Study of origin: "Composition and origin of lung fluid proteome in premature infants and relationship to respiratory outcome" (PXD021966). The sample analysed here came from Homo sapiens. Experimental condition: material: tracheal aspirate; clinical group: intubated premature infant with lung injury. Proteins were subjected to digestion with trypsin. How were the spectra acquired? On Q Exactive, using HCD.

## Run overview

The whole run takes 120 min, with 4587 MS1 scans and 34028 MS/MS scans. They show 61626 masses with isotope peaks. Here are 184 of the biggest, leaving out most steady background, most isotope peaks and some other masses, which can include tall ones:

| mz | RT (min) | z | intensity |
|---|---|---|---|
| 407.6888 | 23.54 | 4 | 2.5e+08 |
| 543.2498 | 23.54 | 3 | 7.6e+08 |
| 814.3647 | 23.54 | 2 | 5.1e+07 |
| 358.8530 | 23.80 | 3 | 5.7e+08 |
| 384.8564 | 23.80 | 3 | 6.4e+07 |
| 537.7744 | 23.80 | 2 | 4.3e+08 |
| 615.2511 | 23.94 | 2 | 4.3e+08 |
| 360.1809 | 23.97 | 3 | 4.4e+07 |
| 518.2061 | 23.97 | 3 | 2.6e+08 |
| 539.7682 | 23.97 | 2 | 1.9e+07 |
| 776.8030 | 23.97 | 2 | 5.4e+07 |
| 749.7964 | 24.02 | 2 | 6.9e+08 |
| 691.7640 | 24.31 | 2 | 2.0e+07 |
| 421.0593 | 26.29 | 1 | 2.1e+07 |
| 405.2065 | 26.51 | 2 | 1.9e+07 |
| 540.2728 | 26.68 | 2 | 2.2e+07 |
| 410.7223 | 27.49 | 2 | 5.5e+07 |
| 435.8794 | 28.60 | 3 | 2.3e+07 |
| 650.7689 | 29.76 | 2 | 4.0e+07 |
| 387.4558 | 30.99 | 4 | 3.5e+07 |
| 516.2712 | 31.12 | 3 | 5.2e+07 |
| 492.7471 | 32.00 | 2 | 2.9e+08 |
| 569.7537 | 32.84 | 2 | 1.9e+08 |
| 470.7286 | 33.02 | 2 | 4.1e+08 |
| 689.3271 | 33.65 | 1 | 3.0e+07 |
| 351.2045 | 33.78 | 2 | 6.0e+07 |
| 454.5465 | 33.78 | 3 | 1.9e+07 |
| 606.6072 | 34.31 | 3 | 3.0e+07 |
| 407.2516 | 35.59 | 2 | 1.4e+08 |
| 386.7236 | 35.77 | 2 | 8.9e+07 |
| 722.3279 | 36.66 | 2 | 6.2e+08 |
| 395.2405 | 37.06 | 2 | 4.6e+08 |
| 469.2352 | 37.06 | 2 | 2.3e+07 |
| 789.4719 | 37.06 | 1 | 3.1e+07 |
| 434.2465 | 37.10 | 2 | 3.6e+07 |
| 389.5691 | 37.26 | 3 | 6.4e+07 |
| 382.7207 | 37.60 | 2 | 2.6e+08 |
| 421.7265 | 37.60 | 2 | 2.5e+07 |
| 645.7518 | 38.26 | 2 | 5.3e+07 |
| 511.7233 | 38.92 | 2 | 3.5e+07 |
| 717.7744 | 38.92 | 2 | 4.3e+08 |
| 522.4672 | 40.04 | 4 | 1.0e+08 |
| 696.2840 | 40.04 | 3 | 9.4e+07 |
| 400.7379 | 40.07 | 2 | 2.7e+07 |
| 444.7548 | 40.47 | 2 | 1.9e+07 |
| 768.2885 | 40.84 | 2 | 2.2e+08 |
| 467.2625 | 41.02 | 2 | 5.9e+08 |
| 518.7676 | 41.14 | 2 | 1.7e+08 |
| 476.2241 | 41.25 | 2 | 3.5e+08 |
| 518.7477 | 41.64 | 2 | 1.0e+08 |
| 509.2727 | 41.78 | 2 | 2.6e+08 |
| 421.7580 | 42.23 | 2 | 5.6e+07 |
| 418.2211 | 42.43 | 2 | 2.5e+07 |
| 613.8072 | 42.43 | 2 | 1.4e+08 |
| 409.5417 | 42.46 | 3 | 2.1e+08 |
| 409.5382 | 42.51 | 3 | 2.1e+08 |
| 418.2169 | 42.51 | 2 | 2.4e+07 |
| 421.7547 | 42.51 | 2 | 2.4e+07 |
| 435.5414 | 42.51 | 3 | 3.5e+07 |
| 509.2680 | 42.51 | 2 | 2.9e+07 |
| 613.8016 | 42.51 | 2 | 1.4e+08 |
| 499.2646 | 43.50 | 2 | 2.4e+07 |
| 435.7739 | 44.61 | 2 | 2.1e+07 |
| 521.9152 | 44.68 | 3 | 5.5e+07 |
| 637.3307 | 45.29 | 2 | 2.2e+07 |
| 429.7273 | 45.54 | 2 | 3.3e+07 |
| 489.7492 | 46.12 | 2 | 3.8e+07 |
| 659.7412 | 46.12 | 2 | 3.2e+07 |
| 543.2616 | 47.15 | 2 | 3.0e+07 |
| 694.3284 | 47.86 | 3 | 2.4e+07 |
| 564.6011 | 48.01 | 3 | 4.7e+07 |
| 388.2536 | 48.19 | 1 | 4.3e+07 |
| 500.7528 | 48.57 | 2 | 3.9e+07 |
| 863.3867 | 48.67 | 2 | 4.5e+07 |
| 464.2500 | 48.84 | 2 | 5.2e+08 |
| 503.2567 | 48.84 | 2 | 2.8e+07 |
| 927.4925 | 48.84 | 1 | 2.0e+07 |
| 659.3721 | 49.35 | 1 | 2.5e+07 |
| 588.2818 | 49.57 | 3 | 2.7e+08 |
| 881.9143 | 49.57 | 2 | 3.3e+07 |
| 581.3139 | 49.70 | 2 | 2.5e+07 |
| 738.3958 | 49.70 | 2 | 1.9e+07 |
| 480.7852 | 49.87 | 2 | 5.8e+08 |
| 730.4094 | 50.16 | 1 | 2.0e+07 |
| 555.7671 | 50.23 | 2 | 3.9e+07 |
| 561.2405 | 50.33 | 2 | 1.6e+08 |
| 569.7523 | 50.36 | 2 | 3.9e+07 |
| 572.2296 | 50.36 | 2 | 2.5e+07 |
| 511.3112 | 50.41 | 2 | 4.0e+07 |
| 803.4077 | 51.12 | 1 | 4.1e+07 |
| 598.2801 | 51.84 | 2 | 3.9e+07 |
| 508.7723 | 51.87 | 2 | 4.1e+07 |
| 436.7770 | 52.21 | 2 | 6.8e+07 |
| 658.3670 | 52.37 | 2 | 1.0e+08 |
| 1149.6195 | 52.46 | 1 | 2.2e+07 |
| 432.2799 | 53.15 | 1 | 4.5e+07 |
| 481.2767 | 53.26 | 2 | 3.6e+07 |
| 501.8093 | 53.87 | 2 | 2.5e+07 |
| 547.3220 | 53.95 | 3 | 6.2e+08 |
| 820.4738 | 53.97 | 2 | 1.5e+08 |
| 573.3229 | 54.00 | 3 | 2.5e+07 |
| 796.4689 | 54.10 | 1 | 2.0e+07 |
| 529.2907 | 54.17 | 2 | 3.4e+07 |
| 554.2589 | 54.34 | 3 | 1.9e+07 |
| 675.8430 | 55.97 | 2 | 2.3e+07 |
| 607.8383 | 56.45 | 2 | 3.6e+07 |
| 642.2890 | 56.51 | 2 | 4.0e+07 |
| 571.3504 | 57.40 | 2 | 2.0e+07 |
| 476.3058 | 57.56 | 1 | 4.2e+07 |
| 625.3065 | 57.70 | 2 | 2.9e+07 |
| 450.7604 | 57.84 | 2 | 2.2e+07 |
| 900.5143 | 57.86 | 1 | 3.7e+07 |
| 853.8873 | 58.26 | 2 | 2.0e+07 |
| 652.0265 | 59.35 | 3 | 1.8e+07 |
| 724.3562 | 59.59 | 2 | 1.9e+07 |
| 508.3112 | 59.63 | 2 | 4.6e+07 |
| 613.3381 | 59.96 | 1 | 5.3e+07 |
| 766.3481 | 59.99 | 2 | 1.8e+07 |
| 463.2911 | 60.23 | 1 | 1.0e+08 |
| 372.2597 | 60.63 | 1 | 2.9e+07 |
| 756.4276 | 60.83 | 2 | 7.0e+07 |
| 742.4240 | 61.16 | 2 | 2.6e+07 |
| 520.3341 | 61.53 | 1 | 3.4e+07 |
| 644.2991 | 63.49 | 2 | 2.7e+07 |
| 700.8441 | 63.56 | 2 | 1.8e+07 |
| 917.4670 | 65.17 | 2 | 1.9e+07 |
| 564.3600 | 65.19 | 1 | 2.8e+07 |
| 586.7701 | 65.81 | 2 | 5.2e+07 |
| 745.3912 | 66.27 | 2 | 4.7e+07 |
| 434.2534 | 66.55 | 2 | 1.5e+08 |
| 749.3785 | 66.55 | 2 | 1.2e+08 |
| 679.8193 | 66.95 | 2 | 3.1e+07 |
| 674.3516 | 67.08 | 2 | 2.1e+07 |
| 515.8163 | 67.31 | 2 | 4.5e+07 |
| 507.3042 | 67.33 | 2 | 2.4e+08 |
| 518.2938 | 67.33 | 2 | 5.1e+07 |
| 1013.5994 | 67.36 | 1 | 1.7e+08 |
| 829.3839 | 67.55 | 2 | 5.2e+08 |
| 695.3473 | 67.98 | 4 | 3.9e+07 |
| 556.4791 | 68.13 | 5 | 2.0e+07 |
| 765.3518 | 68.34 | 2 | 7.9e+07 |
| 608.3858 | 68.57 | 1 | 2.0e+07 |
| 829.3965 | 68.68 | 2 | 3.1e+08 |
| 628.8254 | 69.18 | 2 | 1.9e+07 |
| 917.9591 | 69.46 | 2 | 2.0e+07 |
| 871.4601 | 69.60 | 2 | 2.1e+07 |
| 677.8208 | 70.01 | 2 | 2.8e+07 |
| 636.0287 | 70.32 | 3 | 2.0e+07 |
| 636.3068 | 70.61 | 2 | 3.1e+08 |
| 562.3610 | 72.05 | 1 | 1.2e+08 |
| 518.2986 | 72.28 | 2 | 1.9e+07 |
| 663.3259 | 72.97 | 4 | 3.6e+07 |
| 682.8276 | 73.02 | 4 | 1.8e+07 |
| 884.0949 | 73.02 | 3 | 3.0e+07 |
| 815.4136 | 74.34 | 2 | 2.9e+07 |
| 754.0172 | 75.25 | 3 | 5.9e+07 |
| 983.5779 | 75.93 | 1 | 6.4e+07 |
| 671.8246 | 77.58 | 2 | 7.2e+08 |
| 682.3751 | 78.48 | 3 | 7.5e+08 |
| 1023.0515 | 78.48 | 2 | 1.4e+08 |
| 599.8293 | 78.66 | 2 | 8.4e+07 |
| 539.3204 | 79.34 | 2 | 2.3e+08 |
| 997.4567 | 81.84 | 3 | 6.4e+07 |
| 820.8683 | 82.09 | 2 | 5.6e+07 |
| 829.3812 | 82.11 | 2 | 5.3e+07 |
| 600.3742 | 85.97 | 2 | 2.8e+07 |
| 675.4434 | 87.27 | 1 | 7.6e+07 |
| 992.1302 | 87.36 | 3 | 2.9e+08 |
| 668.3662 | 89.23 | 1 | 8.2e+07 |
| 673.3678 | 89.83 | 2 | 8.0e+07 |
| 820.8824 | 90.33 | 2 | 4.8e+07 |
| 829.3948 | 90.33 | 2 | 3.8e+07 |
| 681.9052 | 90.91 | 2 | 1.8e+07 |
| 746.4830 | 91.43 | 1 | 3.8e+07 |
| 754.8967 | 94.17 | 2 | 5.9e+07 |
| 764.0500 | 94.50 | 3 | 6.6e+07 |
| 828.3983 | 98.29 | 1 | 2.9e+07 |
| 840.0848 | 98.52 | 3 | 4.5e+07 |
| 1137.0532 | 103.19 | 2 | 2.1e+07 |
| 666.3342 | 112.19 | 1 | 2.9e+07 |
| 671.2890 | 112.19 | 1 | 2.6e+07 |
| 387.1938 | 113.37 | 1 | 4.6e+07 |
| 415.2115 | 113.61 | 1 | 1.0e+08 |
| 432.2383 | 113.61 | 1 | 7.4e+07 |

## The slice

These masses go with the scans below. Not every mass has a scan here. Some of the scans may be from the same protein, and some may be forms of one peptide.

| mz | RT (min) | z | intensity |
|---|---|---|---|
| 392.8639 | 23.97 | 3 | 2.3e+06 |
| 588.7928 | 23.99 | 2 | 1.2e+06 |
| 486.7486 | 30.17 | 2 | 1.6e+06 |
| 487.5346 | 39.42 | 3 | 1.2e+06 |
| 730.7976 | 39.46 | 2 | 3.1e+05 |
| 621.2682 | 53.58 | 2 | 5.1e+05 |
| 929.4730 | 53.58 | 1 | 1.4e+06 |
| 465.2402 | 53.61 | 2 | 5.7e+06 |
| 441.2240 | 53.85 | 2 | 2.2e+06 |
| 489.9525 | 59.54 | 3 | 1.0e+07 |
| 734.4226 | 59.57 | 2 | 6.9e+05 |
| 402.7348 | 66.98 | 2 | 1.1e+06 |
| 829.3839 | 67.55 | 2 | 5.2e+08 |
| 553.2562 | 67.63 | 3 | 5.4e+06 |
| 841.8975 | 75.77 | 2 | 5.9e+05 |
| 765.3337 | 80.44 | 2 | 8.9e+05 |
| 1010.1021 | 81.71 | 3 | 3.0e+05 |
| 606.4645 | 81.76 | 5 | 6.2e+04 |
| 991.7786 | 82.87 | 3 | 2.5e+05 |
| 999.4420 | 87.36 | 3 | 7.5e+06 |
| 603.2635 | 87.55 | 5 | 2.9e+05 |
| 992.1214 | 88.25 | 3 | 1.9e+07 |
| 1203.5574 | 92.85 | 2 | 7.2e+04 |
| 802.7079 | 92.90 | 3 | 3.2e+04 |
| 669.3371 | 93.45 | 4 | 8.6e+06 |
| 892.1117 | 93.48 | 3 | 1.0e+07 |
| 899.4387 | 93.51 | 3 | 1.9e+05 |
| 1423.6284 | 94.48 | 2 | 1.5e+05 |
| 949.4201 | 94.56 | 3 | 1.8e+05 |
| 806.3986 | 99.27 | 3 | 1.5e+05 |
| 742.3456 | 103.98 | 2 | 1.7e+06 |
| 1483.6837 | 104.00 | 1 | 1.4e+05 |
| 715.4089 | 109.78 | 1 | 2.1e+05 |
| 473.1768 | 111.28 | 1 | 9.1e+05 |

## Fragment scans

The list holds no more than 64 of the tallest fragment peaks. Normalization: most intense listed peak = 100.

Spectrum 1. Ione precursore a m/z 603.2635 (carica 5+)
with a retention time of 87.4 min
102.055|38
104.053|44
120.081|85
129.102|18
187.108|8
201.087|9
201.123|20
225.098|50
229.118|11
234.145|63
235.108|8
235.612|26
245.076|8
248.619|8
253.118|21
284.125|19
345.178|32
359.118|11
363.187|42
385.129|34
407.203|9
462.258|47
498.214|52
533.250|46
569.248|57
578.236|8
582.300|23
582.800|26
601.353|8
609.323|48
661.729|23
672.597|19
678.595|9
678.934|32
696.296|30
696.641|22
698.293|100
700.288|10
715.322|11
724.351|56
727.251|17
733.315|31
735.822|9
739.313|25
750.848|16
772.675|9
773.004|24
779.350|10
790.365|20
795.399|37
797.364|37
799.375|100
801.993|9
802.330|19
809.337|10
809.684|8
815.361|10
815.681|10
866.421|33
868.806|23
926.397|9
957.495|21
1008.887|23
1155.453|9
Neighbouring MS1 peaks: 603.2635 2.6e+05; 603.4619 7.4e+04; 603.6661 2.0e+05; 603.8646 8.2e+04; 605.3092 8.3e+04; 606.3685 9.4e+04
Top candidate: SHC(+57.02)IAEVENDEMPADLPSLAADFVESK + a calcium ion in place of two protons (+37.947 Da) (site open)
Assignment confidence: very likely, 90%
Alternative assignments: none
From: Albumin (ALB, P02768)
Assigned peaks: 234.145 (y2), 363.187 (y3), 462.258 (y4), 609.323 (y5), 724.351 (y6), 866.421 (y8), 582.300 (y11++), 715.322 (y13++), 750.848 (y14++), 799.375 (y15++), 225.098 (b2), 385.129 (b3), 498.214 (b4), 569.248 (b5), 698.293 (b6), 797.364 (b7), 926.397 (b8), 578.236 (b10++), 868.806 (b15++), 129.102 (y1-H2O), 345.178 (y3-H2O), 790.365 (y15-H2O++), 779.350 (b7-H2O), 1008.887 (b18-NH3++), 201.087 (AE internal), 201.123 (SL internal), 229.118 (EV internal), 245.076 (DE internal), 359.118 (END internal), 102.055 (immonium E), 104.053 (immonium M), 120.081 (immonium F), 582.800 (y11++ 13C)

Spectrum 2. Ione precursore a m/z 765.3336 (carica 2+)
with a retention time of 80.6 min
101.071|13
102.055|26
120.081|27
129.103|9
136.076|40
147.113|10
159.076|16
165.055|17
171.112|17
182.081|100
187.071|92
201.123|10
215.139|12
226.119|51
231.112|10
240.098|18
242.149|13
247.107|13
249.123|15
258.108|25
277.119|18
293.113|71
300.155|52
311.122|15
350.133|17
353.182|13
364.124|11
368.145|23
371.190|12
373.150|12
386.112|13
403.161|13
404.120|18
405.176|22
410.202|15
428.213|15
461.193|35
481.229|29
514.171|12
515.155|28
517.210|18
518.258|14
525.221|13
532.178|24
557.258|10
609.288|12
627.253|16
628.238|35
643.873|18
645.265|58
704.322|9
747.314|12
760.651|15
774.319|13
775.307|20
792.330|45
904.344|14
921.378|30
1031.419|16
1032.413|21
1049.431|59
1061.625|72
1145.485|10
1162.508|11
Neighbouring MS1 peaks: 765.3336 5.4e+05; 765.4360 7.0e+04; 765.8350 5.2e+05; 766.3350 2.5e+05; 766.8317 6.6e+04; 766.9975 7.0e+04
Top candidate: QNC(+57.02)ELFEQLGEY
Assignment confidence: near certain, 99%
Alternative assignments: none
From: Albumin (ALB, P02768)
Assigned peaks: 182.081 (y1), 311.122 (y2), 368.145 (y3), 481.229 (y4), 609.288 (y5), 532.178 (b4), 645.265 (b5), 792.330 (b6), 921.378 (b7), 1049.431 (b8), 1162.508 (b9), 293.113 (y2-H2O), 350.133 (y3-H2O), 386.112 (b3-NH3), 514.171 (b4-H2O), 515.155 (b4-NH3), 627.253 (b5-H2O), 628.238 (b5-NH3), 774.319 (b6-H2O), 775.307 (b6-NH3), 904.344 (b7-NH3), 1031.419 (b8-H2O), 1032.413 (b8-NH3), 1145.485 (b9-NH3), 101.071 (a1), 159.076 (GE-CO internal), 171.112 (LG internal), 187.071 (GE internal), 240.098 (EQ-H2O internal), 242.149 (QL internal), 249.123 (FE-CO internal), 258.108 (EQ internal), 277.119 (FE internal), 300.155 (LGE internal), 353.182 (EQL-H2O internal), 371.190 (EQL internal), 403.161 (C(+57.02)EL internal), 404.120 (NC(+57.02)E internal), 405.176 (FEQ internal), 428.213 (EQLG internal), 517.210 (NC(+57.02)EL internal), 518.258 (LFEQ internal), 102.055 (immonium E), 120.081 (immonium F), 136.076 (immonium Y)

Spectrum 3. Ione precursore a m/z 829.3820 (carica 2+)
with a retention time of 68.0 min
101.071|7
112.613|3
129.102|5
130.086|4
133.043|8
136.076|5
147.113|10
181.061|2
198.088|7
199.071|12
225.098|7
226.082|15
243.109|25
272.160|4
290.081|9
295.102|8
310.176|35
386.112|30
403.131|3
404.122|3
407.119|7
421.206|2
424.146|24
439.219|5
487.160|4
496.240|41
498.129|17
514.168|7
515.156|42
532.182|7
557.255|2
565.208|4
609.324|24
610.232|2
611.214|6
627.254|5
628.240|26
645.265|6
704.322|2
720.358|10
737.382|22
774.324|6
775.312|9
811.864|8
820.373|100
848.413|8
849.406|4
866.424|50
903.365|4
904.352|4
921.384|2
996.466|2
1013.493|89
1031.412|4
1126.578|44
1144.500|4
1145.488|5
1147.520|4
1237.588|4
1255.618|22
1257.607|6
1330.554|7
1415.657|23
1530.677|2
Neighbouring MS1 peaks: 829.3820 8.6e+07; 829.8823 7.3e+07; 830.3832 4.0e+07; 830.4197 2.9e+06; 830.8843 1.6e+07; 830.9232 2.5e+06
Compared with scan 2, the neutral mass is about 128.10 Da heavier. Shared peaks include scan 2's b4, b5 and b7. Moved by the same mass: that scan's y1 to 310.176 (y2 here), y2 to 439.219 (y3 here), y3 to 496.240 (y4 here), y4 to 609.324 (y5 here), y5 to 737.382 (y6 here).
Top candidate: QNC(+57.02)ELFEQLGEYK
Assignment confidence: near certain, 99%
Alternative assignments: none
From: Albumin (ALB, P02768)
Assigned peaks: 147.113 (y1), 310.176 (y2), 439.219 (y3), 496.240 (y4), 609.324 (y5), 737.382 (y6), 866.424 (y7), 1013.493 (y8), 1126.578 (y9), 1255.618 (y10), 1415.657 (y11), 243.109 (b2), 532.182 (b4), 645.265 (b5), 921.384 (b7), 129.102 (y1-H2O), 130.086 (y1-NH3), 421.206 (y3-H2O), 720.358 (y6-NH3), 848.413 (y7-H2O), 849.406 (y7-NH3), 996.466 (y8-NH3), 225.098 (b2-H2O), 226.082 (b2-NH3), 386.112 (b3-NH3), 514.168 (b4-H2O), 515.156 (b4-NH3), 627.254 (b5-H2O), 628.240 (b5-NH3), 774.324 (b6-H2O), 775.312 (b6-NH3), 903.365 (b7-H2O), 904.352 (b7-NH3), 1144.500 (b9-H2O), 1145.488 (b9-NH3), 101.071 (a1), 820.373 (p-H2O++), 290.081 (C(+57.02)E internal), 404.122 (NC(+57.02)E internal), 133.043 (immonium C(cam)), 136.076 (immonium Y)

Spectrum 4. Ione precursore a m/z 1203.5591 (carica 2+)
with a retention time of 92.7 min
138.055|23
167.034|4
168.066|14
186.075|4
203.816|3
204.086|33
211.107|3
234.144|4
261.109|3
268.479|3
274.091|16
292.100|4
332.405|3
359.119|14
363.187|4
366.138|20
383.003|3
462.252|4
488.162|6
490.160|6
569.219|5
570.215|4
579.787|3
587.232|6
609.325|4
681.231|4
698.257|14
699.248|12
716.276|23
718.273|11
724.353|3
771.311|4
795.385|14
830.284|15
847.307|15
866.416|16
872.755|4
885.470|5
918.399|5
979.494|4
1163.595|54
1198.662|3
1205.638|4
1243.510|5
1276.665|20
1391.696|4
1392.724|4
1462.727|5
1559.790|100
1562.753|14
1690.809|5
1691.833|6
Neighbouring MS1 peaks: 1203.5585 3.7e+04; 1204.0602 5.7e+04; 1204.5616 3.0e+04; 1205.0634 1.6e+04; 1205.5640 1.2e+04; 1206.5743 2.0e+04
Compared with scan 1, this peptide measures about 606.18 Da lighter. The peaks in common include that scan's y2, y3, y4, y5, y6 and y8.
Top candidate: EVENDEMPADLPSLAADFVESK
Assignment confidence: near certain, 99%
Alternative assignments: none
From: Albumin (ALB, P02768)
Assigned peaks: 234.144 (y2), 363.187 (y3), 462.252 (y4), 609.325 (y5), 724.353 (y6), 795.385 (y7), 866.416 (y8), 979.494 (y9), 1163.595 (y11), 1276.665 (y12), 1391.696 (y13), 1462.727 (y14), 1559.790 (y15), 1690.809 (y16), 587.232 (b5), 716.276 (b6), 847.307 (b7), 1243.510 (b11), 211.107 (b2-H2O), 569.219 (b5-H2O), 570.215 (b5-NH3), 698.257 (b6-H2O), 699.248 (b6-NH3), 830.284 (b7-NH3), 359.119 (END internal), 488.162 (ENDE internal), 490.160 (NDEM internal)

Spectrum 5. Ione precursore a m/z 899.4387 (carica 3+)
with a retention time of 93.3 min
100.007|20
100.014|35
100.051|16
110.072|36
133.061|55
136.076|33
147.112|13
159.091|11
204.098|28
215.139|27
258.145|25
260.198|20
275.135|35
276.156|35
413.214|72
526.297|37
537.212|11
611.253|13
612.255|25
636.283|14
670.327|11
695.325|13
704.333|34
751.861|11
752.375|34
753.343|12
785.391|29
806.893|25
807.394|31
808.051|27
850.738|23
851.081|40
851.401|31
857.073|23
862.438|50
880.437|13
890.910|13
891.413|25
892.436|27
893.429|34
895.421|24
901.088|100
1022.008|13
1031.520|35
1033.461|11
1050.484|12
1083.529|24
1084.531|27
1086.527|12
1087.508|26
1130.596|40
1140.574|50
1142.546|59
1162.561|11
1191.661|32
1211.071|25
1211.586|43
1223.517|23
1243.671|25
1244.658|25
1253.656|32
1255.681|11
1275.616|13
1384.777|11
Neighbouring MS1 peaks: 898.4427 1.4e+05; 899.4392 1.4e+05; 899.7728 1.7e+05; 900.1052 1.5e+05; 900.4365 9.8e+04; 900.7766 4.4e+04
Top candidate: unknown

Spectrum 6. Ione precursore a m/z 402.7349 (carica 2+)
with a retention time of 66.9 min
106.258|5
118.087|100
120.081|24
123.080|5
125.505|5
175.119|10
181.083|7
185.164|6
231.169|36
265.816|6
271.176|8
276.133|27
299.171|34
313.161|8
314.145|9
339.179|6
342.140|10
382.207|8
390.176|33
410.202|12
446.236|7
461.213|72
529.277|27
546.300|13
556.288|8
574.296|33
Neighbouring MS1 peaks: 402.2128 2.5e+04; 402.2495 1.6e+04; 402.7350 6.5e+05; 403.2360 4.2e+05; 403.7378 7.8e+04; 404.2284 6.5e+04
Top candidate: FQNALLV
Assignment confidence: toss-up, 50%
Alternative assignments: FQNALIV, toss-up, 50%
From: Albumin (ALB, P02768)
Assigned peaks (top candidate): 118.087 (y1), 231.169 (y2), 276.133 (b2), 390.176 (b3), 461.213 (b4), 574.296 (b5), 556.288 (b5-H2O), 546.300 (a5), 299.171 (NAL internal), 314.145 (QNA internal), 120.081 (immonium F)

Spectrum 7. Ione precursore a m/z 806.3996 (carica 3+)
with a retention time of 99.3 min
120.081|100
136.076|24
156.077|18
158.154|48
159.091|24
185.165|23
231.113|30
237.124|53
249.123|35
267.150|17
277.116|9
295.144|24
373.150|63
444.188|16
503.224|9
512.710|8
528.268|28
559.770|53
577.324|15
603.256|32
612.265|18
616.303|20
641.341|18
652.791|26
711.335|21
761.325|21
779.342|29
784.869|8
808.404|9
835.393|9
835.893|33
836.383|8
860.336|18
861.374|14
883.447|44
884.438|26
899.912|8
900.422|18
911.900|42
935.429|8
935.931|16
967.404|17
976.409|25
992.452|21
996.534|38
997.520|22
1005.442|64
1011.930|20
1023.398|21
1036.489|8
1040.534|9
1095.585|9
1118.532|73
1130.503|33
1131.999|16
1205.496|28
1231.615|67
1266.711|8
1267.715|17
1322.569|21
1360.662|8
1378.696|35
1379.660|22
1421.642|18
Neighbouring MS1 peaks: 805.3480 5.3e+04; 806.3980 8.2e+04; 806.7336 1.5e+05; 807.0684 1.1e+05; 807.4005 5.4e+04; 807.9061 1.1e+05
Top candidate: RMPC(+57.02)AEDYLSVVLNQLC(+57.02)VLH
Assignment confidence: very likely, 90%
Alternative assignments: none
From: Albumin (ALB, P02768)
Assigned peaks: 156.077 (y1), 528.268 (y4), 641.341 (y5), 883.447 (y7), 996.534 (y8), 1095.585 (y9), 860.336 (b7), 1023.398 (b8), 612.265 (b10++), 1322.569 (b11), 1421.642 (b12), 711.335 (b12++), 1205.496 (b10-H2O), 603.256 (b10-H2O++), 652.791 (b11-H2O++), 136.076 (immonium Y)

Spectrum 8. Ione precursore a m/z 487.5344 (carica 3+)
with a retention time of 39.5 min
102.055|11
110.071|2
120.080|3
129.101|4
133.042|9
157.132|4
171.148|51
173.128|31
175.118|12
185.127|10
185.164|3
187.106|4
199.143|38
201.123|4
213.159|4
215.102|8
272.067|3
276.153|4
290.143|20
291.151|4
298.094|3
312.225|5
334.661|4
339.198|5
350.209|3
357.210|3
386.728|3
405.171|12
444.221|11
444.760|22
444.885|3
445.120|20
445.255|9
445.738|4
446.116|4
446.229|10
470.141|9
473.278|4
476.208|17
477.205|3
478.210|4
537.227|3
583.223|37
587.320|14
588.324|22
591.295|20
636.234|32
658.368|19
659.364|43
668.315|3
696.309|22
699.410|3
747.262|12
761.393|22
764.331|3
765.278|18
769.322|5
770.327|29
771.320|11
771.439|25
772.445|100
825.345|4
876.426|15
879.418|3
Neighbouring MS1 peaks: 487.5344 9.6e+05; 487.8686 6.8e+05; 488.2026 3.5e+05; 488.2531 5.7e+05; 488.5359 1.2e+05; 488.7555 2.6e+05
Top candidate: C(+57.02)HGDLLEC(+57.02)ADDR
Assignment confidence: near certain, 99%
Alternative assignments: none
From: Albumin (ALB, P02768)
Assigned peaks: 175.118 (y1), 290.143 (y2), 405.171 (y3), 476.208 (y4), 636.234 (y5), 765.278 (y6), 298.094 (b2), 470.141 (b4), 583.223 (b5), 696.309 (b6), 825.345 (b7), 747.262 (y6-H2O), 133.042 (a1), 668.315 (a6), 102.055 (immonium E), 110.071 (immonium H)

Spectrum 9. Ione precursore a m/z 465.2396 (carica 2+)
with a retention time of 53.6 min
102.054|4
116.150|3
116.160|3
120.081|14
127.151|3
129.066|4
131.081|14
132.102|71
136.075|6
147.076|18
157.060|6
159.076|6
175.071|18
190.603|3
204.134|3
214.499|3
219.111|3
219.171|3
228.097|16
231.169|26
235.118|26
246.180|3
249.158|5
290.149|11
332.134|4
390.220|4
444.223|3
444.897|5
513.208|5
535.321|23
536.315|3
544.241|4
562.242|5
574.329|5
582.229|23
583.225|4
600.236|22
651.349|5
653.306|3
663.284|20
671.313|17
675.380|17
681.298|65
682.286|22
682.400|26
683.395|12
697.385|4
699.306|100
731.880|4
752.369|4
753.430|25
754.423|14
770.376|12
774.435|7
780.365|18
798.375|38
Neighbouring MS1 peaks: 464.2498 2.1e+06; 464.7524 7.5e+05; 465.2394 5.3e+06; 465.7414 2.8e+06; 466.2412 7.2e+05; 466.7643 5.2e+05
Top candidate: HPDYSVVL
Assignment confidence: near certain, 99%
Alternative assignments: none
From: Albumin (ALB, P02768)
Assigned peaks: 132.102 (y1), 231.169 (y2), 235.118 (b2), 513.208 (b4), 600.236 (b5), 699.306 (b6), 798.375 (b7), 332.134 (b3-H2O), 582.229 (b5-H2O), 681.298 (b6-H2O), 780.365 (b7-H2O), 671.313 (a6), 770.376 (a7), 136.075 (immonium Y)

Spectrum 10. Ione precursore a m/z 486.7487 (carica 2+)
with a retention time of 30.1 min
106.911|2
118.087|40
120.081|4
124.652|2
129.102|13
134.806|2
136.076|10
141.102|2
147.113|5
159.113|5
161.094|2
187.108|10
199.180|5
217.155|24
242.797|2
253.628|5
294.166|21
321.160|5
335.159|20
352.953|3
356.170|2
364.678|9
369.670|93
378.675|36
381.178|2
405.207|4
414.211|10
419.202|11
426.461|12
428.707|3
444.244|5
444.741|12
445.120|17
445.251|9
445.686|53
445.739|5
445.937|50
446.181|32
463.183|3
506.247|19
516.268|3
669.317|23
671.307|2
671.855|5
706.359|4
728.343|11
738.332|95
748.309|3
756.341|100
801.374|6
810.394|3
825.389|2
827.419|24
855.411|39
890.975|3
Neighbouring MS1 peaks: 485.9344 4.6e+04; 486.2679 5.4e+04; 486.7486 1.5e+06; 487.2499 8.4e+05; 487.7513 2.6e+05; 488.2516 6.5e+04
Top candidate: RHPDYSVV
Assignment confidence: very likely, 95%
Alternative assignments: none
From: Albumin (ALB, P02768)
Assigned peaks: 118.087 (y1), 217.155 (y2), 294.166 (b2), 506.247 (b4), 253.628 (b4++), 669.317 (b5), 335.159 (b5++), 756.341 (b6), 378.675 (b6++), 855.411 (b7), 738.332 (b6-H2O), 369.670 (b6-H2O++), 419.202 (b7-H2O++), 728.343 (a6), 827.419 (a7), 159.113 (SV-CO internal), 187.108 (SV internal), 463.183 (PDYS internal), 136.076 (immonium Y)

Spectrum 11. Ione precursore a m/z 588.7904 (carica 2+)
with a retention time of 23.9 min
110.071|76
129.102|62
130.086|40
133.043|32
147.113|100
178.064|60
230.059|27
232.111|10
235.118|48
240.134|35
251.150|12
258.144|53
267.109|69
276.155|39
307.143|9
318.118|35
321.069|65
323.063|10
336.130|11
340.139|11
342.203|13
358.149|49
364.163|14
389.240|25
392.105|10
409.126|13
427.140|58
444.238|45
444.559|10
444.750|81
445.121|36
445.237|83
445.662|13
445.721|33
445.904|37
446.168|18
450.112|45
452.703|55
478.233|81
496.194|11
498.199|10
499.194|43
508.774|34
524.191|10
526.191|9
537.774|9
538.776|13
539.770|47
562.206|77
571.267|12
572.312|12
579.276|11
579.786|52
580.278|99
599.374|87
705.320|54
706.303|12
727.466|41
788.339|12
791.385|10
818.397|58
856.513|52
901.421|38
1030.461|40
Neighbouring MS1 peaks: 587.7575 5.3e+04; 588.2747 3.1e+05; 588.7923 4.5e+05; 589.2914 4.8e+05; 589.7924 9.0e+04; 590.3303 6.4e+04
Top candidate: C(+57.02)C(+57.02)EKPLLEK
Assignment confidence: near certain, 99%
Alternative assignments: none
From: Albumin (ALB, P02768)
Assigned peaks: 147.113 (y1), 276.155 (y2), 389.240 (y3), 599.374 (y5), 727.466 (y6), 856.513 (y7), 508.774 (y8++), 321.069 (b2), 450.112 (b3), 788.339 (b6), 901.421 (b7), 1030.461 (b8), 129.102 (y1-H2O), 130.086 (y1-NH3), 258.144 (y2-H2O), 133.043 (a1), 579.786 (p-H2O++), 580.278 (p-NH3++)

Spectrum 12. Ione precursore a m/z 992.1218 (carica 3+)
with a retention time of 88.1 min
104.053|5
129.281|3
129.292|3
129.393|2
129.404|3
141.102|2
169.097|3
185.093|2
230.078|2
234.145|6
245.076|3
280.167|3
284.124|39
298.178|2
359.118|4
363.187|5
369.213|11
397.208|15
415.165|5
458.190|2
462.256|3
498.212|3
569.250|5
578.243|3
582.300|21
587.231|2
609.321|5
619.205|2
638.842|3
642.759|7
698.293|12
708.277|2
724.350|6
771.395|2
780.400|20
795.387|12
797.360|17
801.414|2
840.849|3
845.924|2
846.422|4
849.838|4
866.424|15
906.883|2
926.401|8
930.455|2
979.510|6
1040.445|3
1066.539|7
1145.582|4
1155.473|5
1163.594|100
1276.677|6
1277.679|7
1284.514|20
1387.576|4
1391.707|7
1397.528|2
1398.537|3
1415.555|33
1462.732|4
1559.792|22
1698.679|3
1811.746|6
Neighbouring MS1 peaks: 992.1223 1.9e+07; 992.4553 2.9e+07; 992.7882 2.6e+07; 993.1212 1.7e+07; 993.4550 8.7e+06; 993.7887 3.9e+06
Compared with scan 1, this peptide measures about 37.94 Da lighter. Recurring here: that scan's b10++, y2, y3, y4, y5, y6, y8 and y11++. Shifted by that mass, divided by the ion's charge: scan 1's b15++ to 849.838, y15++ to 780.400.
Top candidate: SHC(+57.02)IAEVENDEMPADLPSLAADFVESK
Assignment confidence: near certain, 99%
Alternative assignments: none
From: Albumin (ALB, P02768)
Assigned peaks: 234.145 (y2), 363.187 (y3), 462.256 (y4), 609.321 (y5), 724.350 (y6), 795.387 (y7), 866.424 (y8), 979.510 (y9), 1066.539 (y10), 1163.594 (y11), 582.300 (y11++), 1276.677 (y12), 638.842 (y12++), 1391.707 (y13), 1462.732 (y14), 1559.792 (y15), 780.400 (y15++), 845.924 (y16++), 498.212 (b4), 569.250 (b5), 698.293 (b6), 797.360 (b7), 926.401 (b8), 1040.445 (b9), 1155.473 (b10), 578.243 (b10++), 1284.514 (b11), 642.759 (b11++), 1415.555 (b12), 708.277 (b12++), 1698.679 (b15), 849.838 (b15++), 1811.746 (b16), 1145.582 (y11-H2O), 771.395 (y15-H2O++), 1398.537 (b12-NH3), 141.102 (PA-CO internal), 169.097 (PA internal), 185.093 (PS internal), 230.078 (ND internal), 245.076 (DE internal), 280.167 (LPS-H2O internal), 284.124 (PAD internal), 298.178 (LPS internal), 359.118 (END internal), 369.213 (PSLA internal), 397.208 (PADL internal), 415.165 (MPAD internal), 458.190 (VEND internal), 104.053 (immonium M), 846.422 (y16++ 13C), 1277.679 (y12 13C)

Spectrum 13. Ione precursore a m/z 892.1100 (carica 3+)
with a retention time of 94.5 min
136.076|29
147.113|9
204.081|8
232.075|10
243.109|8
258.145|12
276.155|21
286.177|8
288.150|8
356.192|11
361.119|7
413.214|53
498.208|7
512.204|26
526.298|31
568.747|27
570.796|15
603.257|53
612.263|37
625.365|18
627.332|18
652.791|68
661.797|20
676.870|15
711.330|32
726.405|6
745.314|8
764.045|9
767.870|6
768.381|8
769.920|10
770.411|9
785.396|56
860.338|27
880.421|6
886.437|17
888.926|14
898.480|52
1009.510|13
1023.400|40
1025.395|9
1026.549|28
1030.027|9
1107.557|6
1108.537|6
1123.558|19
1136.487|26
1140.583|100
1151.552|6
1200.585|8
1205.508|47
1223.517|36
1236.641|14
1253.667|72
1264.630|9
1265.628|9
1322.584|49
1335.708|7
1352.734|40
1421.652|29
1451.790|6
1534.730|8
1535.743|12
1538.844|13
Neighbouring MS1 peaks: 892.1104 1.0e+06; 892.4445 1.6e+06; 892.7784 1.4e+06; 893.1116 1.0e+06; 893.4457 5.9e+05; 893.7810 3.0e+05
Against scan 7, the neutral mass is about 257.13 Da heavier. The peaks in common include that scan's b7, b8, b10++, b11, b12 and b12++. Moved by the same mass: that scan's y1 to 413.214 (y3 here), y4 to 785.396 (y6 here), y5 to 898.480 (y7 here), y7 to 1140.583 (y9 here), y8 to 1253.667 (y10 here).
Top candidate: RMPC(+57.02)AEDYLSVVLNQLC(+57.02)VLHEK
Assignment confidence: near certain, 99%
Alternative assignments: none
From: Albumin (ALB, P02768)
Assigned peaks: 147.113 (y1), 276.155 (y2), 413.214 (y3), 526.298 (y4), 625.365 (y5), 785.396 (y6), 898.480 (y7), 1140.583 (y9), 570.796 (y9++), 1253.667 (y10), 627.332 (y10++), 1352.734 (y11), 676.870 (y11++), 1451.790 (y12), 726.405 (y12++), 1538.844 (y13), 769.920 (y13++), 1030.027 (y17++), 764.045 (y19+++), 288.150 (b2), 745.314 (b6), 860.338 (b7), 1023.400 (b8), 512.204 (b8++), 1136.487 (b9), 568.747 (b9++), 1223.517 (b10), 612.263 (b10++), 1322.584 (b11), 661.797 (b11++), 1421.652 (b12), 711.330 (b12++), 1534.730 (b13), 767.870 (b13++), 888.926 (b15++), 258.145 (y2-H2O), 1009.510 (y8-NH3), 1123.558 (y9-NH3), 1236.641 (y10-NH3), 1335.708 (y11-NH3), 1205.508 (b10-H2O), 603.257 (b10-H2O++), 652.791 (b11-H2O++), 886.437 (p-NH3+++), 204.081 (C(+57.02)A-CO internal), 232.075 (C(+57.02)A internal), 243.109 (NQ internal), 286.177 (SVV internal), 356.192 (LNQ internal), 361.119 (C(+57.02)AE internal), 136.076 (immonium Y), 1535.743 (b13 13C)

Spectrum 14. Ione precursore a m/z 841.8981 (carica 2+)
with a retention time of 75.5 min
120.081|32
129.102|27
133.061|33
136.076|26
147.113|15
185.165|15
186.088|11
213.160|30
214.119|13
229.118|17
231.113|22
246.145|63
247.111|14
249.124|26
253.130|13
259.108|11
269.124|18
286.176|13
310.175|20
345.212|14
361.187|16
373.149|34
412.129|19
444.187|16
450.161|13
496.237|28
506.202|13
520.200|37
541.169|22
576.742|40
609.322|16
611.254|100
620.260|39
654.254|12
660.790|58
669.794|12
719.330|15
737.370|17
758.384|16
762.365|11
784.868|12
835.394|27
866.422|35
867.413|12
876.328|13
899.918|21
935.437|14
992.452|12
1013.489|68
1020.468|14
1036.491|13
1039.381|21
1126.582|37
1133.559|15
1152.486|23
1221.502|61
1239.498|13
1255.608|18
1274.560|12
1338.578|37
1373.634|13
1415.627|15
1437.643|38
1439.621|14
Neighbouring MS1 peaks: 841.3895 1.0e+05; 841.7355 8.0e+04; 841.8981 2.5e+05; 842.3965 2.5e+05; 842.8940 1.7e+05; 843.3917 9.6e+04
Top candidate: RM(+15.99)PC(+57.02)AEDYLSVVLN
Assignment confidence: very likely, 90%
Alternative assignments: RMP(+15.99)C(+57.02)AEDYLSVVLN, long shot, 10%
From: Albumin (ALB, P02768)
Assigned peaks (top candidate): 133.061 (y1), 246.145 (y2), 345.212 (y3), 876.328 (b7), 1039.381 (b8), 520.200 (b8++), 1152.486 (b9), 576.742 (b9++), 1239.498 (b10), 620.260 (b10++), 1338.578 (b11), 669.794 (b11++), 1437.643 (b12), 719.330 (b12++), 229.118 (y2-NH3), 1221.502 (b10-H2O), 611.254 (b10-H2O++), 660.790 (b11-H2O++), 185.165 (VL-CO internal), 213.160 (VL internal), 286.176 (SVV internal), 136.076 (immonium Y)

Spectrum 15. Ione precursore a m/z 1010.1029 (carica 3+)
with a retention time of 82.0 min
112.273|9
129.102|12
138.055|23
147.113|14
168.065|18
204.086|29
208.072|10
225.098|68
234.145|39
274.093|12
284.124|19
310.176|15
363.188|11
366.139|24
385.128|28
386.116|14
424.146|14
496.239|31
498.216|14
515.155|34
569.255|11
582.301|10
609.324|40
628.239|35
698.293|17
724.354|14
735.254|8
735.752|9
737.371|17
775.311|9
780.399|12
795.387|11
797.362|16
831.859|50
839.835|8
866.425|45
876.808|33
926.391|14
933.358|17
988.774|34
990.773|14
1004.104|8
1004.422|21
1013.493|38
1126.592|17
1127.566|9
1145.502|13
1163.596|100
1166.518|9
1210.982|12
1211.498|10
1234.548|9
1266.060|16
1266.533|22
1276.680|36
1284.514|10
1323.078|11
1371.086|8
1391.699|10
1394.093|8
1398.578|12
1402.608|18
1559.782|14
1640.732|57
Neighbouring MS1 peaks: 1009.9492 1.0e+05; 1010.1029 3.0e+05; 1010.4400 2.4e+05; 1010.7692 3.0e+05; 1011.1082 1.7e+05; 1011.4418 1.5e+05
Relative to scan 1, the neutral mass is about 16.01 Da heavier. Shared peaks include that scan's b6, b7, y2, y3, y5, y6, y8 and y11++. Shifted by that mass, divided by the ion's charge: scan 1's b15++ to 876.808.
Top candidate: SHC(+57.02)IAEVENDEM(+15.99)PADLPSLAADFVESK plus a calcium ion in place of two protons (+37.947 Da), site not determined
Assignment confidence: very likely, 90%
Alternative assignments: none
From: Albumin (ALB, P02768)
Assigned peaks: 147.113 (y1), 234.145 (y2), 363.188 (y3), 609.324 (y5), 724.354 (y6), 795.387 (y7), 866.425 (y8), 1163.596 (y11), 582.301 (y11++), 1276.680 (y12), 1391.699 (y13), 1559.782 (y15), 780.399 (y15++), 1266.060 (y23++), 1402.608 (y25++), 225.098 (b2), 385.128 (b3), 498.216 (b4), 569.255 (b5), 698.293 (b6), 797.362 (b7), 735.254 (b12++), 876.808 (b15++), 933.358 (b16++), 129.102 (y1-H2O), 1394.093 (y25-NH3++), 988.774 (p-CH4SO+++), 1004.104 (p-H2O+++), 1004.422 (p-NH3+++), 284.124 (PAD internal), 735.752 (b12++ 13C)

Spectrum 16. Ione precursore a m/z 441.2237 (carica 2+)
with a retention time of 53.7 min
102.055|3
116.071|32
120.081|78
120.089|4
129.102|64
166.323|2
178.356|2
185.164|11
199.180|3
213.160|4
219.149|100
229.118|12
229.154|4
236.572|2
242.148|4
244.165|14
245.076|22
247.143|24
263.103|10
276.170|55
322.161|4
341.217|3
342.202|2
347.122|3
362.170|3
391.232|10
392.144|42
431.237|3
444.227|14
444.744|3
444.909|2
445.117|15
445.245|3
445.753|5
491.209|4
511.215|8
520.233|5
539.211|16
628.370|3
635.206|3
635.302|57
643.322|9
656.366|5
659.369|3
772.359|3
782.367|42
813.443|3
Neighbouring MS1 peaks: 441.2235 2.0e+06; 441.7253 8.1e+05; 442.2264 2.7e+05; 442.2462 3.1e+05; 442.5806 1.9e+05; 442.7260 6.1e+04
Top candidate: VFDEFKP
Assignment confidence: near certain, 99%
Alternative assignments: none
From: Albumin (ALB, P02768)
Assigned peaks: 116.071 (y1), 244.165 (y2), 391.232 (y3), 635.302 (y5), 782.367 (y6), 247.143 (b2), 362.170 (b3), 491.209 (b4), 219.149 (a2), 245.076 (DE internal), 263.103 (FD internal), 276.170 (FK internal), 392.144 (FDE internal), 539.211 (FDEF internal), 102.055 (immonium E), 120.081 (immonium F)

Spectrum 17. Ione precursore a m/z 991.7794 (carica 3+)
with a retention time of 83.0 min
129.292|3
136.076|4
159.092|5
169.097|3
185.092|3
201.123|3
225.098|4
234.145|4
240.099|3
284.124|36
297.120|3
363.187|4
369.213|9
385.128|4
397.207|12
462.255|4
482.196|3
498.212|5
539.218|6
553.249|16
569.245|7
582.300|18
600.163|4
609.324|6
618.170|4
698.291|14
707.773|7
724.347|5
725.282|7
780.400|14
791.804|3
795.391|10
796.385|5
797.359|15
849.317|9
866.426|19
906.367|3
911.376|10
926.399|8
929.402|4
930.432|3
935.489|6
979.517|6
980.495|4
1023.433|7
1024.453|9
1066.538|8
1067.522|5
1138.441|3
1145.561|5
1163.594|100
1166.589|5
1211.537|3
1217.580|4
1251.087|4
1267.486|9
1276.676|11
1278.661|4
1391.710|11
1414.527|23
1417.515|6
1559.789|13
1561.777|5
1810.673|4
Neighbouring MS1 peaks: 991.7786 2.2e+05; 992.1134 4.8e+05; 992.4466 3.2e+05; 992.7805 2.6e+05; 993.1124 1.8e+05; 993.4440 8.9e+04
Against scan 12, the neutral mass is about 1.03 Da lighter. Recurring here: that scan's y9, y10, y11, y11++, y12, y13, y15 and y15++. Shifted by that mass, divided by the ion's charge: that scan's b12 to 1414.527, b12++ to 707.773, b15++ to 849.317.
Top candidate: SHC(+57.02)IAEVEN(-17.03)DEM(+15.99)PADLPSLAADFVESK
Assignment confidence: likely, 75%
Alternative assignments: none
From: Albumin (ALB, P02768), if the peptide is right
Assigned peaks: 234.145 (y2), 363.187 (y3), 462.255 (y4), 609.324 (y5), 724.347 (y6), 795.391 (y7), 866.426 (y8), 979.517 (y9), 1066.538 (y10), 1163.594 (y11), 582.300 (y11++), 1276.676 (y12), 1391.710 (y13), 1559.789 (y15), 780.400 (y15++), 1024.453 (y19++), 225.098 (b2), 385.128 (b3), 498.212 (b4), 569.245 (b5), 698.291 (b6), 797.359 (b7), 926.399 (b8), 1138.441 (b10), 1267.486 (b11), 1414.527 (b12), 707.773 (b12++), 791.804 (b14++), 849.317 (b15++), 169.097 (PA internal), 185.092 (PS internal), 201.123 (SL internal), 284.124 (PAD internal), 369.213 (PSLA internal), 397.207 (PADL internal)

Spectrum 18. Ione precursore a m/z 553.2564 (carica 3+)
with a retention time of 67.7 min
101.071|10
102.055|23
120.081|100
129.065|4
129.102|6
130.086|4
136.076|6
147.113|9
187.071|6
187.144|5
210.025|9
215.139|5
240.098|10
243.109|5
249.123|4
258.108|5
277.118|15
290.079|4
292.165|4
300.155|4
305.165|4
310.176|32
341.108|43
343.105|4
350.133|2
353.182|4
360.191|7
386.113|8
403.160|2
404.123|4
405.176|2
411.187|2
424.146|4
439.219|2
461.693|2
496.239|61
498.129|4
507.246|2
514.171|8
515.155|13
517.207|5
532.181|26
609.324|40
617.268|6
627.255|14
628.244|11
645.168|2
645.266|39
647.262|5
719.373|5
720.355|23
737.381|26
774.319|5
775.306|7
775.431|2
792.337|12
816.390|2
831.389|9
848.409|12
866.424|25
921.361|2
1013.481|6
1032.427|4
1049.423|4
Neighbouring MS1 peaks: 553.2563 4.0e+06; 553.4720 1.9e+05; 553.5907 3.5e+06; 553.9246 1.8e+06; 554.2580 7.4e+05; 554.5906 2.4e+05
The same neutral mass as scan 3, at another charge and at about the same time. The peaks in common include scan 3's y1, y2, y3, y4, y5, y6, y7 and y8.
Top candidate: QNC(+57.02)ELFEQLGEYK
Assignment confidence: near certain, 99%
Alternative assignments: none
From: Albumin (ALB, P02768)
Assigned peaks: 147.113 (y1), 310.176 (y2), 439.219 (y3), 496.239 (y4), 609.324 (y5), 305.165 (y5++), 737.381 (y6), 866.424 (y7), 1013.481 (y8), 507.246 (y8++), 243.109 (b2), 532.181 (b4), 645.266 (b5), 792.337 (b6), 1049.423 (b8), 129.102 (y1-H2O), 130.086 (y1-NH3), 292.165 (y2-H2O), 719.373 (y6-H2O), 720.355 (y6-NH3), 360.191 (y6-H2O++), 848.409 (y7-H2O), 386.113 (b3-NH3), 514.171 (b4-H2O), 515.155 (b4-NH3), 627.255 (b5-H2O), 628.244 (b5-NH3), 774.319 (b6-H2O), 775.306 (b6-NH3), 101.071 (a1), 617.268 (a5), 187.071 (GE internal), 240.098 (EQ-H2O internal), 249.123 (FE-CO internal), 258.108 (EQ internal), 277.118 (FE internal), 290.079 (C(+57.02)E internal), 300.155 (LGE internal), 350.133 (GEY internal), 404.123 (NC(+57.02)E internal), 405.176 (FEQ internal), 517.207 (NC(+57.02)EL internal), 102.055 (immonium E), 120.081 (immonium F), 136.076 (immonium Y)

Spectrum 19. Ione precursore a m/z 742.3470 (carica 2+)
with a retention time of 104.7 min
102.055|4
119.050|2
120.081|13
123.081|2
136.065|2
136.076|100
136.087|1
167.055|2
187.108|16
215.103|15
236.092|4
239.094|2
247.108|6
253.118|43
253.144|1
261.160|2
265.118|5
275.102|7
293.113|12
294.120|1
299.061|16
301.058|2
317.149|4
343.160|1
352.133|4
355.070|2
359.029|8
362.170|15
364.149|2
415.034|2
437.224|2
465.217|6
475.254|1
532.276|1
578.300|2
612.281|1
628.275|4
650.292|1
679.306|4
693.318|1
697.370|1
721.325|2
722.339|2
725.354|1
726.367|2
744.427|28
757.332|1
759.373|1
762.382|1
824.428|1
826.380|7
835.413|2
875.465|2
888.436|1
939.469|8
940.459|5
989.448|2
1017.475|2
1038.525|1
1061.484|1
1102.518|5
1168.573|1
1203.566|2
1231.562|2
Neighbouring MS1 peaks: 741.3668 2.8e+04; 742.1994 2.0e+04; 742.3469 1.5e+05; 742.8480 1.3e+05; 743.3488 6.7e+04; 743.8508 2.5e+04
Top candidate: DVFLGM(+15.99)FLYEYA
Assignment confidence: near certain, 99%
Alternative assignments: none
From: Albumin (ALB, P02768)
Assigned peaks: 253.118 (y2), 215.103 (b2), 362.170 (b3), 475.254 (b4), 532.276 (b5), 679.306 (b6), 826.380 (b7), 939.469 (b8), 1102.518 (b9), 1231.562 (b10), 364.149 (y3-H2O), 762.382 (b7-CH4SO), 875.465 (b8-CH4SO), 1038.525 (b9-CH4SO), 187.108 (a2), 1203.566 (a10), 261.160 (FL internal), 265.118 (YE-CO internal), 275.102 (YE-H2O internal), 293.113 (YE internal), 352.133 (GM(+15.99)F internal), 465.217 (FLGM(+15.99) internal), 102.055 (immonium E), 120.081 (immonium F), 136.076 (immonium Y)

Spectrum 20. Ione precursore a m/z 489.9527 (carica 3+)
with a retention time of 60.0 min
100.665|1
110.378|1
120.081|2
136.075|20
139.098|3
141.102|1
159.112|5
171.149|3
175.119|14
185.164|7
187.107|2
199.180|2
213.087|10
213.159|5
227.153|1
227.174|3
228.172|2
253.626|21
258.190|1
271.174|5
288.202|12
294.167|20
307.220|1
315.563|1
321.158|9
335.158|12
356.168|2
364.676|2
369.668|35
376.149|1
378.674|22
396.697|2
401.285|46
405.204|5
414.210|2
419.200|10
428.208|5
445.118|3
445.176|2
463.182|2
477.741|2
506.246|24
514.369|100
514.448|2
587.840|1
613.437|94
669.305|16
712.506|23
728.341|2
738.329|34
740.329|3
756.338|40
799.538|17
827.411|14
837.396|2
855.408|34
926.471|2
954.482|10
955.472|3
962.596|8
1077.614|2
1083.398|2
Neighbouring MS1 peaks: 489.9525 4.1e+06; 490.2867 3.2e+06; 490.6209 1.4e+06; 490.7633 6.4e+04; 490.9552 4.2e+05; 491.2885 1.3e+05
Relative to scan 10, the neutral mass is about 495.35 Da heavier. Shared peaks include scan 10's b2, b4, b4++, b5, b5++, b6, b6++ and b7. Shifted by that mass: that scan's y1 to 613.437 (y5 here), y2 to 712.506 (y6 here).
Top candidate: RHPDYSVVLLLR
Assignment confidence: near certain, 99%
Alternative assignments: none
From: Albumin (ALB, P02768)
Assigned peaks: 175.119 (y1), 288.202 (y2), 401.285 (y3), 514.369 (y4), 613.437 (y5), 307.220 (y5++), 712.506 (y6), 799.538 (y7), 962.596 (y8), 587.840 (y10++), 294.167 (b2), 506.246 (b4), 253.626 (b4++), 669.305 (b5), 335.158 (b5++), 756.338 (b6), 378.674 (b6++), 855.408 (b7), 428.208 (b7++), 954.482 (b8), 477.741 (b8++), 271.174 (y2-NH3), 187.107 (b3-H2O++), 738.329 (b6-H2O), 369.668 (b6-H2O++), 837.396 (b7-H2O), 419.200 (b7-H2O++), 728.341 (a6), 827.411 (a7), 185.164 (VL-CO internal), 199.180 (LL-CO internal), 213.087 (PD internal), 213.159 (VL internal), 227.174 (LL internal), 376.149 (PDY internal), 463.182 (PDYS internal), 136.075 (immonium Y)

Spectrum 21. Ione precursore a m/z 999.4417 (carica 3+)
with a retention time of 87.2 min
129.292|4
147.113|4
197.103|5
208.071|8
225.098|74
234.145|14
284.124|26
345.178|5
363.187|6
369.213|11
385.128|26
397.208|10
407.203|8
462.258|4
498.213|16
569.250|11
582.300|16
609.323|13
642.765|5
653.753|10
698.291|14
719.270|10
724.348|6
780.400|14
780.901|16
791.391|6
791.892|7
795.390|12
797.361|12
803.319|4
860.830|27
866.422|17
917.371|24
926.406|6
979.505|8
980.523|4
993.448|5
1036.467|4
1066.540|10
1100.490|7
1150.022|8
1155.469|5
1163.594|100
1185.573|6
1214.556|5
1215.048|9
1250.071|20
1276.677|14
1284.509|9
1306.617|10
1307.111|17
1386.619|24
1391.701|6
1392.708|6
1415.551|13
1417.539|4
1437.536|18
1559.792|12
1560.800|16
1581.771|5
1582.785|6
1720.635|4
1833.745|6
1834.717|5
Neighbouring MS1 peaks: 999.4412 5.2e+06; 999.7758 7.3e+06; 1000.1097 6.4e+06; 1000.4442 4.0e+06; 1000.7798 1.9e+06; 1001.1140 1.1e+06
Compared with scan 12, this peptide measures about 21.96 Da heavier. The peaks in common include that scan's y9, y10, y11, y11++, y12, y13, y15 and y15++. Shifted by that mass, divided by the ion's charge: that scan's b11++ to 653.753, b12 to 1437.536, b12++ to 719.270, b15++ to 860.830.
Top candidate: SHC(+57.02)IAEVENDEMPADLPSLAADFVESK plus a sodium ion in place of a proton (+21.982 Da), site not determined
Assignment confidence: very likely, 90%
Alternative assignments: none
From: Albumin (ALB, P02768)
Assigned peaks: 147.113 (y1), 234.145 (y2), 363.187 (y3), 462.258 (y4), 609.323 (y5), 724.348 (y6), 795.390 (y7), 866.422 (y8), 979.505 (y9), 1066.540 (y10), 1163.594 (y11), 582.300 (y11++), 1276.677 (y12), 1391.701 (y13), 1559.792 (y15), 780.400 (y15++), 1100.490 (y20++), 1150.022 (y21++), 1250.071 (y23++), 1386.619 (y25++), 225.098 (b2), 385.128 (b3), 498.213 (b4), 569.250 (b5), 698.291 (b6), 797.361 (b7), 926.406 (b8), 1155.469 (b10), 653.753 (b11++), 1437.536 (b12), 719.270 (b12++), 803.319 (b14++), 860.830 (b15++), 1833.745 (b16), 917.371 (b16++), 345.178 (y3-H2O), 197.103 (a2), 993.448 (p-H2O+++), 284.124 (PAD internal), 369.213 (PSLA internal), 397.208 (PADL internal), 780.901 (y15++ 13C), 1392.708 (y13 13C), 1560.800 (y15 13C)

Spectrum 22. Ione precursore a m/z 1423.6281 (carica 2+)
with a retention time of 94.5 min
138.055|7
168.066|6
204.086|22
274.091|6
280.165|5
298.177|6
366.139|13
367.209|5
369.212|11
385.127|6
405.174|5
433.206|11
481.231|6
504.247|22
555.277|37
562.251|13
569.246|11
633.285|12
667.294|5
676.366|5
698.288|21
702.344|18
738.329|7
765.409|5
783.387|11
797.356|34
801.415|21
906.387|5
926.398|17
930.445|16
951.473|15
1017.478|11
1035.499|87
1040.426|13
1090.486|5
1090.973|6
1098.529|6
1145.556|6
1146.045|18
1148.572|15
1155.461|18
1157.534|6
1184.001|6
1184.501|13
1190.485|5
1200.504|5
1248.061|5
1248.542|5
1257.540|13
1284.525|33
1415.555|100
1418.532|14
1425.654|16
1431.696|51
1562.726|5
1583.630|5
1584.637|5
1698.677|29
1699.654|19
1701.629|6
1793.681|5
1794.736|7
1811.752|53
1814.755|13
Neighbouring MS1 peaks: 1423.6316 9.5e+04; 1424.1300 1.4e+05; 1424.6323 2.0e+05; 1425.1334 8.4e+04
Relative to scan 12, this peptide measures about 128.10 Da lighter. Recurring here: scan 12's b7, b8, b9, b10, b11, b12, b15 and b16. Moved by the same mass: scan 12's y5 to 481.231 (y4 here), y7 to 667.294 (y6 here), y8 to 738.329 (y7 here), y11 to 1035.499 (y10 here), y12 to 1148.572 (y11 here).
Top candidate: SHC(+57.02)IAEVENDEMPADLPSLAADFVES
Assignment confidence: near certain, 99%
Alternative assignments: none
From: Albumin (ALB, P02768)
Assigned peaks: 481.231 (y4), 667.294 (y6), 738.329 (y7), 1035.499 (y10), 1148.572 (y11), 1431.696 (y14), 1562.726 (y15), 385.127 (b3), 569.246 (b5), 698.288 (b6), 797.356 (b7), 926.398 (b8), 1040.426 (b9), 1155.461 (b10), 1284.525 (b11), 1415.555 (b12), 1583.630 (b14), 1698.677 (b15), 1811.752 (b16), 906.387 (b16++), 1090.486 (b20++), 1017.478 (y10-H2O), 1794.736 (b16-NH3), 1248.061 (b23-H2O++), 1248.542 (b23-NH3++), 280.165 (LPS-H2O internal), 298.177 (LPS internal), 369.212 (PSLA internal), 405.174 (AADF internal), 433.206 (ADFV internal), 555.277 (PSLAAD internal), 1584.637 (b14 13C)

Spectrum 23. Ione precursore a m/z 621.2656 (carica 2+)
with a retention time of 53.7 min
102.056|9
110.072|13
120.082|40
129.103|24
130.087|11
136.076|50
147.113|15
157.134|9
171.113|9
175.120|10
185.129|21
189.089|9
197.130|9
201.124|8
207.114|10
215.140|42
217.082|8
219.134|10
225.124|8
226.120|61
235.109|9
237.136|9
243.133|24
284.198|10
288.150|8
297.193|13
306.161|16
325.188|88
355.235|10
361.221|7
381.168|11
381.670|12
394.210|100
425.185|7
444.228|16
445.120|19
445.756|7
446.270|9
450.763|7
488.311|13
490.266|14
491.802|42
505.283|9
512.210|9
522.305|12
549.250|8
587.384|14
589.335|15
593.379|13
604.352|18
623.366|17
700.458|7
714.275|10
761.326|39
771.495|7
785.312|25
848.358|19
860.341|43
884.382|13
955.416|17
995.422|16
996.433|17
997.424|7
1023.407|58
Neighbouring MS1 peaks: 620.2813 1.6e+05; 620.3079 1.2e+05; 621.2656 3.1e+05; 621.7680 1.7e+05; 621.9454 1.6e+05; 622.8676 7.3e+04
Top candidate: RMPC(+57.02)AEDYLS
Assignment confidence: long shot, 30%
Alternative assignments: none
From: Albumin (ALB, P02768), if the peptide is right
Assigned peaks: 219.134 (y2), 288.150 (b2), 860.341 (b7), 1023.407 (b8), 512.210 (b8++), 201.124 (y2-H2O), 102.056 (immonium E), 136.076 (immonium Y)

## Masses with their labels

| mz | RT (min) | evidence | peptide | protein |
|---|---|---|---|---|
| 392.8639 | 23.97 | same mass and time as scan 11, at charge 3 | C(+57.02)C(+57.02)EKPLLEK | ALB |
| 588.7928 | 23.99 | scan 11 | C(+57.02)C(+57.02)EKPLLEK | ALB |
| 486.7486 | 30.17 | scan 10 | RHPDYSVV | ALB |
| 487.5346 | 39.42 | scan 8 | C(+57.02)HGDLLEC(+57.02)ADDR | ALB |
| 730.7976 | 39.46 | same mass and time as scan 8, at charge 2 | C(+57.02)HGDLLEC(+57.02)ADDR | ALB |
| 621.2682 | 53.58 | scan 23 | RMPC(+57.02)AEDYLS (only a guess) | ALB, if the peptide is right |
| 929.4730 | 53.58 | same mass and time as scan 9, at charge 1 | HPDYSVVL | ALB |
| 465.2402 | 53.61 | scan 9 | HPDYSVVL | ALB |
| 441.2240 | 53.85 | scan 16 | VFDEFKP | ALB |
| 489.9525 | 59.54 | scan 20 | RHPDYSVVLLLR | ALB |
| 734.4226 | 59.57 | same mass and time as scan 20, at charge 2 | RHPDYSVVLLLR | ALB |
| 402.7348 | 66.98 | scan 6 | FQNALLV (I or L uncertain) | ALB |
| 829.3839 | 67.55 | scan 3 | QNC(+57.02)ELFEQLGEYK | ALB |
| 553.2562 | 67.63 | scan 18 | QNC(+57.02)ELFEQLGEYK | ALB |
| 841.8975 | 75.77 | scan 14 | RM(+15.99)PC(+57.02)AEDYLSVVLN (site uncertain) | ALB |
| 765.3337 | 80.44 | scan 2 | QNC(+57.02)ELFEQLGEY | ALB |
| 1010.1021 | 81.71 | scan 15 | SHC(+57.02)IAEVENDEM(+15.99)PADLPSLAADFVESK and a calcium ion in place of two protons (+37.947 Da), position not fixed by the fragments | ALB |
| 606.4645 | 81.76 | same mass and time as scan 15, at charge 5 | SHC(+57.02)IAEVENDEM(+15.99)PADLPSLAADFVESK with a calcium ion in place of two protons (+37.947 Da) (unlocalised) | ALB |
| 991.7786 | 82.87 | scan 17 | SHC(+57.02)IAEVEN(-17.03)DEM(+15.99)PADLPSLAADFVESK (uncertain) | ALB, if the peptide is right |
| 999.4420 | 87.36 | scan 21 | SHC(+57.02)IAEVENDEMPADLPSLAADFVESK with a sodium ion in place of a proton (+21.982 Da); the site is not settled | ALB |
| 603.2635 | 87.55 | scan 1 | SHC(+57.02)IAEVENDEMPADLPSLAADFVESK with a calcium ion in place of two protons (+37.947 Da); the site is not settled | ALB |
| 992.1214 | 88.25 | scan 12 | SHC(+57.02)IAEVENDEMPADLPSLAADFVESK | ALB |
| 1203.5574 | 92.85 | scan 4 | EVENDEMPADLPSLAADFVESK | ALB |
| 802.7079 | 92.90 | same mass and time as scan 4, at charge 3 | EVENDEMPADLPSLAADFVESK | ALB |
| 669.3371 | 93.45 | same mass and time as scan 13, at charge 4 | RMPC(+57.02)AEDYLSVVLNQLC(+57.02)VLHEK | ALB |
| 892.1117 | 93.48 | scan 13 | RMPC(+57.02)AEDYLSVVLNQLC(+57.02)VLHEK | ALB |
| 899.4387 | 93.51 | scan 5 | unlabelled | - |
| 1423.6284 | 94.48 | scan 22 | SHC(+57.02)IAEVENDEMPADLPSLAADFVES | ALB |
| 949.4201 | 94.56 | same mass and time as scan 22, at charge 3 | SHC(+57.02)IAEVENDEMPADLPSLAADFVES | ALB |
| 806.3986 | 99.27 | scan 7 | RMPC(+57.02)AEDYLSVVLNQLC(+57.02)VLH | ALB |
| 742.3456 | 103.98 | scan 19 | DVFLGM(+15.99)FLYEYA | ALB |
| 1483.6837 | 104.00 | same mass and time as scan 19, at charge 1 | DVFLGM(+15.99)FLYEYA | ALB |
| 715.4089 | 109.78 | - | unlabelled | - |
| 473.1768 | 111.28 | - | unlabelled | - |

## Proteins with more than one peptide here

- Scans 1, 2, 3, 4, 6, 7, 8, 9, 10, 11, 12, 13, 14, 15, 16, 18, 19, 20, 21 and 22: 16 peptides of Albumin (ALB, P02768). These scans cover residues 270-281, 302-337, 348-359, 361-372, 397-403, 414-433 and 469-490 of its 609 residues. Scans 17 and 23 may belong here too.